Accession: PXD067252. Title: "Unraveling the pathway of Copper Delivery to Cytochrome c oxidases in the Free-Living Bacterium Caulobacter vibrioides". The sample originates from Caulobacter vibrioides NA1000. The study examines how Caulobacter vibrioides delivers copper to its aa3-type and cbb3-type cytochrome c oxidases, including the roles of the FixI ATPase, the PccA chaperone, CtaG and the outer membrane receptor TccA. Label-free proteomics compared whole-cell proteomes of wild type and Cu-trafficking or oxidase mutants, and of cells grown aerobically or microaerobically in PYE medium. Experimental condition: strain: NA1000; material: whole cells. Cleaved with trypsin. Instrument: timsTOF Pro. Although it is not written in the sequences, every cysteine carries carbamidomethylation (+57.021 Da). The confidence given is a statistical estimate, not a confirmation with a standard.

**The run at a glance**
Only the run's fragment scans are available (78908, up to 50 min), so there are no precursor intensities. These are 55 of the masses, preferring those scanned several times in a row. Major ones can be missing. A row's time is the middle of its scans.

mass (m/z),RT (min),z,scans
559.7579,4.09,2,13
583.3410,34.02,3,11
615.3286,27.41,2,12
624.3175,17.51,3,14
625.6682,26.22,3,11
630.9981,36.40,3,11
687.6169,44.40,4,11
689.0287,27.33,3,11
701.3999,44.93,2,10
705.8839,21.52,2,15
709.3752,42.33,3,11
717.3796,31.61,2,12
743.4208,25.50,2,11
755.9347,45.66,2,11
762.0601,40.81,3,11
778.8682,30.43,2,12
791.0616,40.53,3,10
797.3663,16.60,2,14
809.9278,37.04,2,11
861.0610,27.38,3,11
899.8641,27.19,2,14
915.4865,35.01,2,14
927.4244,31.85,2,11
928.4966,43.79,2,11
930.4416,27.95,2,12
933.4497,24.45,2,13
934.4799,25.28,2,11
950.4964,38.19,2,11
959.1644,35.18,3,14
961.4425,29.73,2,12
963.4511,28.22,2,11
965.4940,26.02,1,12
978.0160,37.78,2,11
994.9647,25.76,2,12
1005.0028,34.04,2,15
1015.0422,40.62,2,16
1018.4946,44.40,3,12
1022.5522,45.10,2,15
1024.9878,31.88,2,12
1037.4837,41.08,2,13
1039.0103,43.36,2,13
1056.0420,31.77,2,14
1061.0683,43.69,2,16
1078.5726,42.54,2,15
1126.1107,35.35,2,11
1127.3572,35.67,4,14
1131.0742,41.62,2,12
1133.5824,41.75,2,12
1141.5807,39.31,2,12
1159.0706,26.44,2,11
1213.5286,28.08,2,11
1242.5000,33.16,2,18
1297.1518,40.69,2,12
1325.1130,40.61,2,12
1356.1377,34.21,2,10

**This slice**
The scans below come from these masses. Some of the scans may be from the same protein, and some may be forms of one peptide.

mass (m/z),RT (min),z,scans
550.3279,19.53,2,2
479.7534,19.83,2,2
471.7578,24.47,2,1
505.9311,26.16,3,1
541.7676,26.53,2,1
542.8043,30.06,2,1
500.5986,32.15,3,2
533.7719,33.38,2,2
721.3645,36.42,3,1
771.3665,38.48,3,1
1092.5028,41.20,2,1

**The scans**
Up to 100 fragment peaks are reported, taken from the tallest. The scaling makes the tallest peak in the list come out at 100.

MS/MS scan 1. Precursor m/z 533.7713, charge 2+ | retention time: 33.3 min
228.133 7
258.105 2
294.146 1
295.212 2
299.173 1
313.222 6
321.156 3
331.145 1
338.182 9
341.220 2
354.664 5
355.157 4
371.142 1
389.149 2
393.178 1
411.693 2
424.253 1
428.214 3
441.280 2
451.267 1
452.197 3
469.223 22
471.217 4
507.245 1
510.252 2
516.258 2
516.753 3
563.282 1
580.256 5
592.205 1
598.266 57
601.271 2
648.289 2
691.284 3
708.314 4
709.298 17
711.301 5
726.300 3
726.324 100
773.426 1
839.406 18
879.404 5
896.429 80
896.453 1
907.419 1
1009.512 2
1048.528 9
Proposed peptide: GLGLQEMYR
Match probability: 0.99
Lower-ranked matches: none
From: Lactoylglutathione lyase (CCNA_01375, A0A0H3C7Y0)
Labelled peaks:
b3: 228.133
internal GLQ: 299.173
a4: 313.222
y2-NH3: 321.156
y2: 338.182
b4: 341.220
y5-H2O++: 354.664
internal QEM: 389.149
y6-NH3++: 411.693
internal GLQE: 428.214
b5-H2O: 451.267
y3-NH3: 452.197
y3: 469.223
y4-H2O: 580.256
y4: 598.266
y5-H2O: 708.314
y5-NH3: 709.298
y5: 726.324
y6: 839.406
y7-NH3: 879.404
y7: 896.429
y8: 1009.512

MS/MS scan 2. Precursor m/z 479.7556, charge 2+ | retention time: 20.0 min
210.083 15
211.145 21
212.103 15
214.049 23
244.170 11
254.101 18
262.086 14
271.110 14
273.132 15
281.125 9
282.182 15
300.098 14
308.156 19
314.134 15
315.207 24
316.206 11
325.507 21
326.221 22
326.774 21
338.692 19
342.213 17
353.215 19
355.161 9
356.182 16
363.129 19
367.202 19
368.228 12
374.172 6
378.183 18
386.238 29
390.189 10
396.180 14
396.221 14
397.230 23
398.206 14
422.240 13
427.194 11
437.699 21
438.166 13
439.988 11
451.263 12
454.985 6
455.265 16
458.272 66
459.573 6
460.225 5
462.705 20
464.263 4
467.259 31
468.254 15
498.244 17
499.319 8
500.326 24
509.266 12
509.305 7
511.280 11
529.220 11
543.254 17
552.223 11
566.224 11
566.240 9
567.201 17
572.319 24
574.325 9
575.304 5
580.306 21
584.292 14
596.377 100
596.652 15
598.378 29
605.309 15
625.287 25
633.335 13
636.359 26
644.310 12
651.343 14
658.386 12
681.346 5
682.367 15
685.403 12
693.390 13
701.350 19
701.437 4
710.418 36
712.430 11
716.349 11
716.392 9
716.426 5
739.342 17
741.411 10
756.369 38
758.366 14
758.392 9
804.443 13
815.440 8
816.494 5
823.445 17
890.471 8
Proposed peptide: TM(+15.99)NPIAAPK
Match probability: 0.99
Lower-ranked matches: none
From: Biotin carboxyl carrier protein of acetyl-CoA carboxylase (CCNA_01960, A0A0H3C9I8)
Labelled peaks:
y3: 315.207
b3: 363.129
y4-H2O: 368.228
y4: 386.238
y5: 499.319
b6-CH4SO: 580.306
y6: 596.377
b6: 644.310
b7-CH4SO: 651.343
y7-NH3: 693.390
y7: 710.418

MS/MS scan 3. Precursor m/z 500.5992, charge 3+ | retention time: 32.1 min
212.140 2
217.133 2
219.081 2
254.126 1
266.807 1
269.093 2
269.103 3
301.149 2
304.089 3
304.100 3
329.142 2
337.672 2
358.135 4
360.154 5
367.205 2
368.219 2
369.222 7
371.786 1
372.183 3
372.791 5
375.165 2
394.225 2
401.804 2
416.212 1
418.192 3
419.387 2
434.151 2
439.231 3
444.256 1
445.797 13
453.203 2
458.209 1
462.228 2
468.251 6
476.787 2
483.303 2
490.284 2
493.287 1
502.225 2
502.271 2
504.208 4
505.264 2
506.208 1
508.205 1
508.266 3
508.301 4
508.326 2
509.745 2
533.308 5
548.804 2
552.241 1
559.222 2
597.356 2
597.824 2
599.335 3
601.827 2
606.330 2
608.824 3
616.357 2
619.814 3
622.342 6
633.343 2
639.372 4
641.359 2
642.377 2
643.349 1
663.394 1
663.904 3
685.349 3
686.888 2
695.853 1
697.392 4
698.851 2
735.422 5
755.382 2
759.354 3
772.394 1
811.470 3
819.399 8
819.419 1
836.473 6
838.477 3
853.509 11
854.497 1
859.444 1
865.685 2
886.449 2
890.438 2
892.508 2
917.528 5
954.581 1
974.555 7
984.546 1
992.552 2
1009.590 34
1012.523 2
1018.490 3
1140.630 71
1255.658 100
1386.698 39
Proposed peptide: LMDMGVTINRPPR
Match probability: 0.99
Lower-ranked matches: none
From: Lactoylglutathione lyase (CCNA_01375, A0A0H3C7Y0)
Labelled peaks:
b3: 360.154
y6-NH3++: 368.219
y3: 369.222
y8++: 476.787
y4-NH3: 508.301
y11-NH3++: 619.814
y5-NH3: 622.342
y5: 639.372
y6-NH3: 735.422
y7-NH3: 836.473
y7: 853.509
y9: 1009.590
y10: 1140.630
y11: 1255.658
y12: 1386.698

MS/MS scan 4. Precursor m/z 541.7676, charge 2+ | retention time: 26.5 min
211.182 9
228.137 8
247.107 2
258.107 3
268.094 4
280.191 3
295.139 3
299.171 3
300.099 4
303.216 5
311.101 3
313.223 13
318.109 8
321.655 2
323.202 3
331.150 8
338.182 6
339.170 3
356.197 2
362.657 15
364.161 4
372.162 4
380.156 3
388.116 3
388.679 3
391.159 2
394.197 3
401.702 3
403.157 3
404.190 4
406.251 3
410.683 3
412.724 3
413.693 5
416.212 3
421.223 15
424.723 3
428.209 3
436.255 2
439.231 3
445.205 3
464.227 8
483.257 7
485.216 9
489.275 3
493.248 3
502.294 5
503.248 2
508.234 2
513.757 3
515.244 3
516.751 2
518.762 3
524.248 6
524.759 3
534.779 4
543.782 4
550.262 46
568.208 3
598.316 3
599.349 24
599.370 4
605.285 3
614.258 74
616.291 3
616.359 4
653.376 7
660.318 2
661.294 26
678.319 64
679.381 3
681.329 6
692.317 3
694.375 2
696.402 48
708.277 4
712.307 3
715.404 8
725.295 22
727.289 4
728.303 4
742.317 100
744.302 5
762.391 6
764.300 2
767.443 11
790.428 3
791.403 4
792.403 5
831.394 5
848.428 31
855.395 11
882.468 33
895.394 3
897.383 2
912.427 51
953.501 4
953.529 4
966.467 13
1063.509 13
Compared with scan 1, the neutral mass is about 15.99 Da heavier. The peaks in common include scan 1's b3 and y2. Shifted by that mass: scan 1's y3 to 485.216, y4 to 614.258, y5 to 742.317, y6 to 855.395, y7 to 912.427.
Proposed peptide: GLGLQEM(+15.99)YR
Match probability: 0.99
Lower-ranked matches: none
From: Lactoylglutathione lyase (CCNA_01375, A0A0H3C7Y0)
Labelled peaks:
b3: 228.137
internal GLQ: 299.171
b4-H2O: 323.202
y2: 338.182
y5-H2O++: 362.657
y6++: 428.209
y3: 485.216
y4-CH4SO: 550.262
internal QEM(+15.99)Y: 568.208
b6: 598.316
y4: 614.258
y5-CH4SO: 678.319
y5-NH3: 725.295
y5: 742.317
y6-CH4SO: 791.403
y7-CH4SO: 848.428
y6: 855.395
y7-NH3: 895.394
y7: 912.427

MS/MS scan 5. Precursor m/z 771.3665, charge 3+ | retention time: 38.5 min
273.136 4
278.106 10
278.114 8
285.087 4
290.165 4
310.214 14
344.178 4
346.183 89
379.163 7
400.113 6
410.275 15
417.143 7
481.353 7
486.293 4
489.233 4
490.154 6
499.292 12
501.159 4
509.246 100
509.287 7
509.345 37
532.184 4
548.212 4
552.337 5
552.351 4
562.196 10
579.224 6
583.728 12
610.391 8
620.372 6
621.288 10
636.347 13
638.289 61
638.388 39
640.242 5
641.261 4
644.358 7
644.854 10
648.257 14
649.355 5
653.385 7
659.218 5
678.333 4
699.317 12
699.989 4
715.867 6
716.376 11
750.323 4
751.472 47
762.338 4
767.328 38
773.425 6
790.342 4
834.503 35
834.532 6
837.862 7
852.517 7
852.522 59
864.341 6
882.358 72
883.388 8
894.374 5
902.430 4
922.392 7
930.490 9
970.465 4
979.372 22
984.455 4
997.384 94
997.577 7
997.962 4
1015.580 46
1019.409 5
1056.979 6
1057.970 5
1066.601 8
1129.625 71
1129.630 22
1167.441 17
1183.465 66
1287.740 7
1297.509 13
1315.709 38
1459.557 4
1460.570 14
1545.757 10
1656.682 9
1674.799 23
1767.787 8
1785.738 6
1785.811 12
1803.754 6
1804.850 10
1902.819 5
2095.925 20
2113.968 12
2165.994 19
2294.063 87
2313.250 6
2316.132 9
Proposed peptide: KAPLVELTYNWDDEEYGGGR
Match probability: 0.99
Lower-ranked matches: none
From: Lactoylglutathione lyase (CCNA_01375, A0A0H3C7Y0)
Labelled peaks:
internal YN: 278.114
internal PLV: 310.214
y4: 346.183
internal TYN: 379.163
b4: 410.275
internal WDD: 417.143
a5: 481.353
b9-H2O++: 499.292
y5: 509.246
b5: 509.345
internal PLVEL: 552.337
internal YNWD: 579.224
y10-NH3++: 583.728
a6: 610.391
b6-H2O: 620.372
y6: 638.289
b6: 638.388
b11-H2O++: 649.355
internal PLVELT: 653.385
b12++: 715.867
b7: 751.472
y7: 767.328
b8-H2O: 834.503
y14++: 837.862
b8: 852.517
y8-H2O: 864.341
y8: 882.358
b15++: 902.430
y9-H2O: 979.372
y9: 997.384
b9-H2O: 997.577
b9: 1015.580
y18++: 1056.979
b10: 1129.625
y10: 1183.465
y11: 1297.509
b11: 1315.709
y12: 1460.570
b13: 1545.757
y14-H2O: 1656.682
b14: 1674.799
y15-H2O: 1785.738
y15: 1803.754
y16: 1902.819
y18-NH3: 2095.925
y19-H2O: 2165.994

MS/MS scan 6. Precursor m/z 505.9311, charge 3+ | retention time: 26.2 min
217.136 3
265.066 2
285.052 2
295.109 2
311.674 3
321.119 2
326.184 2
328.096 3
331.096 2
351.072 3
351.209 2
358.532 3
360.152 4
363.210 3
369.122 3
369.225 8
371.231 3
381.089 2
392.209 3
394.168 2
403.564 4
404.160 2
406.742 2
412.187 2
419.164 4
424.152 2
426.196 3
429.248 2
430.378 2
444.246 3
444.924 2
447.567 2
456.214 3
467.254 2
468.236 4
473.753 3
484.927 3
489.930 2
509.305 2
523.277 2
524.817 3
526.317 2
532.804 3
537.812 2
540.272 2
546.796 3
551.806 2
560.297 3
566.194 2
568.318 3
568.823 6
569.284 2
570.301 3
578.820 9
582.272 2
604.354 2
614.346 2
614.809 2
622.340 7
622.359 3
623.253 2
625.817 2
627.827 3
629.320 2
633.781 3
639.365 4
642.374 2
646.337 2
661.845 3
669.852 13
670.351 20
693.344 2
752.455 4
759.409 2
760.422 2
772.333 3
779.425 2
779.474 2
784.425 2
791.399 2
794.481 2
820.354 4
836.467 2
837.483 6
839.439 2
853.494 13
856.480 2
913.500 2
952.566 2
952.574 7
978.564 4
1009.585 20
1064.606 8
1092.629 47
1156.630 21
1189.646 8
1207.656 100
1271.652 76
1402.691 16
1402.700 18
Against scan 3, the neutral mass is about 16.00 Da heavier. Shared peaks include scan 3's b3, y3, y5, y7 and y9. Moved by the same mass: scan 3's y10 to 1156.630, y11 to 1271.652, y12 to 1402.691.
Proposed peptide: LMDM(+15.99)GVTINRPPR
Match probability: 0.99
Lower-ranked matches: none
From: Lactoylglutathione lyase (CCNA_01375, A0A0H3C7Y0)
Labelled peaks:
a2: 217.136
y5-NH3++: 311.674
b3: 360.152
y3: 369.225
internal GVTI: 371.231
y12+++: 468.236
y10-NH3++: 570.301
y10++: 578.820
y5-NH3: 622.340
y11-NH3++: 627.827
y5: 639.365
y12-NH3++: 693.344
y6: 752.455
y7-NH3: 836.467
y7: 853.494
y8: 952.566
y9: 1009.585
y10-CH4SO: 1092.629
y10: 1156.630
y11-CH4SO: 1207.656
y11: 1271.652
y12: 1402.691

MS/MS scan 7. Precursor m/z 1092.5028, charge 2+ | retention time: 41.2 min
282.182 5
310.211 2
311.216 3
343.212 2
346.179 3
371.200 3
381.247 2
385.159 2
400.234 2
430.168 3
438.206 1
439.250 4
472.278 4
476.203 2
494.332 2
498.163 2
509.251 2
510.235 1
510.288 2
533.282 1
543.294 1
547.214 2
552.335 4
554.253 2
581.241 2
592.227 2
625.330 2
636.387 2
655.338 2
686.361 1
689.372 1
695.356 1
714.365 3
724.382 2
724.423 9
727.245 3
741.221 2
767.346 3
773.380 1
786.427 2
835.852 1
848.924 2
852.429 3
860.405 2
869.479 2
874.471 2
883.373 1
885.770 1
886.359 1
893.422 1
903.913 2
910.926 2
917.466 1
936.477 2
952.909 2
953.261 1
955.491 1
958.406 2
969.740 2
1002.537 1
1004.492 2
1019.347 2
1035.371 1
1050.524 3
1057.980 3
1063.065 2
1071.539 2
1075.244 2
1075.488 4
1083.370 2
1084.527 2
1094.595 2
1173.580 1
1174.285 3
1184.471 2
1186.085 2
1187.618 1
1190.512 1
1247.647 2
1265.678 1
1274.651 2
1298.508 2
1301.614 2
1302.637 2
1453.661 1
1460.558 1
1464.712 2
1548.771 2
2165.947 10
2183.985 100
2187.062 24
Compared with scan 5, the neutral mass is about 128.09 Da lighter. The peaks in common include scan 5's y4, y5, y7 and y12. Moved by the same mass: that scan's b4 to 282.182 (b3 here), b6 to 510.288 (b5 here), b8 to 724.423 (b7 here), b11 to 1187.618 (b10 here).
Proposed peptide: APLVELTYNWDDEEYGGGR
Match probability: 0.90
Lower-ranked matches: none
From: Lactoylglutathione lyase (CCNA_01375, A0A0H3C7Y0)
Labelled peaks:
b3: 282.182
y4: 346.179
b4: 381.247
y5: 509.251
b5: 510.288
y10++: 592.227
b7: 724.423
y7: 767.346
b8-H2O: 869.479
b10: 1187.618
b11: 1302.637
y12: 1460.558
p: 2183.985

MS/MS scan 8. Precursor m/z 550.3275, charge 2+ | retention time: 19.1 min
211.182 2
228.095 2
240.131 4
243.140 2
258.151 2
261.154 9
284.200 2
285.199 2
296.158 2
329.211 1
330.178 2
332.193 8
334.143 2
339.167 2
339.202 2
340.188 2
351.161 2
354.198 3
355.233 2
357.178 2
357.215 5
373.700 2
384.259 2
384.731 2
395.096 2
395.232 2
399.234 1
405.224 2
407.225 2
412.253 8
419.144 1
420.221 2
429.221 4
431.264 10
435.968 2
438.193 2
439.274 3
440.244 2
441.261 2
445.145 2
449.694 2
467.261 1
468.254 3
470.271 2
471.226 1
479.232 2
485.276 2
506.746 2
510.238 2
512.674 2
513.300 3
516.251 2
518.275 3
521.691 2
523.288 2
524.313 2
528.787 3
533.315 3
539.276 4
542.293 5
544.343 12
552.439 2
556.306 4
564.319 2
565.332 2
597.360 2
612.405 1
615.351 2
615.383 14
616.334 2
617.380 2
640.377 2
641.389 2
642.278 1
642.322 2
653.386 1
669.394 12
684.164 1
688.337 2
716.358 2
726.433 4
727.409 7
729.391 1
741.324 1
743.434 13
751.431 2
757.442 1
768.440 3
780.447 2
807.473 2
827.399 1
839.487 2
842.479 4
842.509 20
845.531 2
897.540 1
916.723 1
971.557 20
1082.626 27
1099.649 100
Proposed peptide: KEVQALVAGGK
Match probability: 0.99
Lower-ranked matches: none
From: Pseudouridine synthase (CCNA_01915, A0A0H3C9F0)
Labelled peaks:
b2-H2O: 240.131
y3: 261.154
y4: 332.193
internal EVQ-H2O: 339.167
b3-H2O: 339.202
b3-NH3: 340.188
internal ALVA: 355.233
internal EVQ: 357.178
b3: 357.215
b7++: 384.731
internal VQAL: 412.253
y5: 431.264
b9-NH3++: 440.244
b4-H2O: 467.261
b4-NH3: 468.254
b4: 485.276
b5-NH3: 539.276
y6: 544.343
b5: 556.306
y7: 615.383
b6: 669.394
y8: 743.434
b7-NH3: 751.431
b8: 839.487
y9: 842.509
y10: 971.557
p: 1099.649

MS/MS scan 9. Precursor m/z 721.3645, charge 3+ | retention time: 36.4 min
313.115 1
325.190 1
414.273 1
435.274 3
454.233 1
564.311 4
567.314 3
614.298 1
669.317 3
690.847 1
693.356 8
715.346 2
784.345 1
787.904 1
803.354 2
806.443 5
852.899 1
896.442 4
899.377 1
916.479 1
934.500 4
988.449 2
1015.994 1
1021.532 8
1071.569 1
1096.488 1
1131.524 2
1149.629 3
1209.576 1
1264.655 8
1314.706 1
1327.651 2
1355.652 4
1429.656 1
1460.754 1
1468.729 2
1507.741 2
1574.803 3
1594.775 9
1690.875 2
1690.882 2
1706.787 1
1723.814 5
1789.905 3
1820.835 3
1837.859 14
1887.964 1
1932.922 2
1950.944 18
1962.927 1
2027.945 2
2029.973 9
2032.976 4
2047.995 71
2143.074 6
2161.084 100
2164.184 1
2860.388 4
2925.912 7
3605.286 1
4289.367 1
Proposed peptide: unidentified
Some peaks fit a peptide that may have been co-isolated: IPLNESQDDKSQIEEFIR, 3+, precursor 721.03. Ions: y3 435.274, y4 564.311, b5 567.314, y5 693.356, y6 806.443, y7 934.500, y8 1021.532, y9 1149.629, y10 1264.655, b12 1355.652, b13 1468.729, y12 1507.741, y13 1594.775, y14 1723.814, y15 1837.859, y16 1950.944, y17 2047.995

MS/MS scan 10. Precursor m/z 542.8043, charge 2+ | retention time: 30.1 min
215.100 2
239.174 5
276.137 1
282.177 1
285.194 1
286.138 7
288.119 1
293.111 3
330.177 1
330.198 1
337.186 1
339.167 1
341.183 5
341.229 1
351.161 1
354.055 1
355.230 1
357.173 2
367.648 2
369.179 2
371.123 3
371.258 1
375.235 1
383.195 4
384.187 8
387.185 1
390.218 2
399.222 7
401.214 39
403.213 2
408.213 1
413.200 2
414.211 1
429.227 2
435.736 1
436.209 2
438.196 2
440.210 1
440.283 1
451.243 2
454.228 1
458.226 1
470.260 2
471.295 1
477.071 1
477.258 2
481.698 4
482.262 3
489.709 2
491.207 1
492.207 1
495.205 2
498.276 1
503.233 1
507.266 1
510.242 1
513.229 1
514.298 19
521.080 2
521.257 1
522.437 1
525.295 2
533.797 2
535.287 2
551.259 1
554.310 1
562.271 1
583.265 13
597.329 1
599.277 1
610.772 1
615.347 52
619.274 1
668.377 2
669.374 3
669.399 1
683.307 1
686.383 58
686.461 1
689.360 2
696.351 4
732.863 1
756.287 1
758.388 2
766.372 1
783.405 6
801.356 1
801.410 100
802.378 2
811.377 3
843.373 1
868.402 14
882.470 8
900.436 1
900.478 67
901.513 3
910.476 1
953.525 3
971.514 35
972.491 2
Proposed peptide: IAVDATLPER
Match probability: 0.99
Lower-ranked matches: none
From: Pseudouridine synthase (CCNA_01915, A0A0H3C9F0)
Labelled peaks:
internal VD: 215.100
internal AVD: 286.138
internal DAT: 288.119
y3-NH3: 384.187
internal VDAT: 387.185
b4: 399.222
y3: 401.214
b5: 470.260
y9-H2O++: 477.258
y4: 514.298
p-H2O++: 533.797
y5-H2O: 597.329
y5: 615.347
y6-H2O: 668.377
y6: 686.383
y7-H2O: 783.405
y7: 801.410
y8-H2O: 882.470
y8: 900.478
y9: 971.514

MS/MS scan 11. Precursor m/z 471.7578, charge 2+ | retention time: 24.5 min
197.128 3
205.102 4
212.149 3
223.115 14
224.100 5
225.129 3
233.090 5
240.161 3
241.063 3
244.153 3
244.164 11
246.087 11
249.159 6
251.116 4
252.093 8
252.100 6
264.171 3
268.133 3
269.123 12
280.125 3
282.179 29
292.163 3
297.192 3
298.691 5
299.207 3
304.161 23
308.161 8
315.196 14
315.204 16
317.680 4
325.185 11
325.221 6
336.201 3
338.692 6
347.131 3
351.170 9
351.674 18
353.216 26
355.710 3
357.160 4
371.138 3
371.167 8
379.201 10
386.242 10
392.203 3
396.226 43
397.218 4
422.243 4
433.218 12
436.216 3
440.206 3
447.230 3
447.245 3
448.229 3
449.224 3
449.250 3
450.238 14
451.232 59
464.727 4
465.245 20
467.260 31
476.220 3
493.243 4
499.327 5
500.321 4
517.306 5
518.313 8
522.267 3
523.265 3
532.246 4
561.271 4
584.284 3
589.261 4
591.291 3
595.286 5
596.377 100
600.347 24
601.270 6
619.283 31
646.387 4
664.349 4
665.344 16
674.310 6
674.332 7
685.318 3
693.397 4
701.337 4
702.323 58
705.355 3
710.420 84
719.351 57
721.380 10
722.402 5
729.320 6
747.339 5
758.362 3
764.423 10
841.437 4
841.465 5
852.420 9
Compared with scan 2, this peptide measures about 16.00 Da lighter. The peaks in common include that scan's y3, y4, y5, y6 and y7.
Proposed peptide: TMNPIAAPK
Match probability: 0.99
Lower-ranked matches: none
From: Biotin carboxyl carrier protein of acetyl-CoA carboxylase (CCNA_01960, A0A0H3C9I8)
Labelled peaks:
a2: 205.102
y2: 244.164
internal PIA: 282.179
y3-H2O: 297.192
y6++: 298.691
y3: 315.204
internal NPI: 325.185
internal PIAA: 353.216
y7++: 355.710
y4: 386.242
internal NPIA: 396.226
y5: 499.327
y6: 596.377
y7-NH3: 693.397
y7: 710.420
y8: 841.465

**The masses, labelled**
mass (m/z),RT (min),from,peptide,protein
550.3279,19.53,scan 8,KEVQALVAGGK,Pseudouridine synthase (A0A0H3C9F0)
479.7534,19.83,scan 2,TM(+15.99)NPIAAPK,Biotin carboxyl carrier protein of acetyl-CoA carboxylase (A0A0H3C9I8)
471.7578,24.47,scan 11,TMNPIAAPK,Biotin carboxyl carrier protein of acetyl-CoA carboxylase (A0A0H3C9I8)
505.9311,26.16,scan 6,LMDM(+15.99)GVTINRPPR,Lactoylglutathione lyase (A0A0H3C7Y0)
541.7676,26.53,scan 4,GLGLQEM(+15.99)YR,Lactoylglutathione lyase (A0A0H3C7Y0)
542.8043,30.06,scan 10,IAVDATLPER,Pseudouridine synthase (A0A0H3C9F0)
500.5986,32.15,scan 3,LMDMGVTINRPPR,Lactoylglutathione lyase (A0A0H3C7Y0)
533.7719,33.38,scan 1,GLGLQEMYR,Lactoylglutathione lyase (A0A0H3C7Y0)
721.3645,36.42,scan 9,not assigned,-
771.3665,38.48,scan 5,KAPLVELTYNWDDEEYGGGR,Lactoylglutathione lyase (A0A0H3C7Y0)
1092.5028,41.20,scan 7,APLVELTYNWDDEEYGGGR,Lactoylglutathione lyase (A0A0H3C7Y0)

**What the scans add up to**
- Scans 1, 3, 4, 5, 6 and 7: 4 peptides of Lactoylglutathione lyase (CCNA_01375, A0A0H3C7Y0). These scans cover residues 23-31, 57-76 and 95-107 of its 145 residues.
- Scans 8 and 10: 2 peptides of Pseudouridine synthase (CCNA_01915, A0A0H3C9F0). These scans cover residues 22-32 and 47-56 of its 246 residues.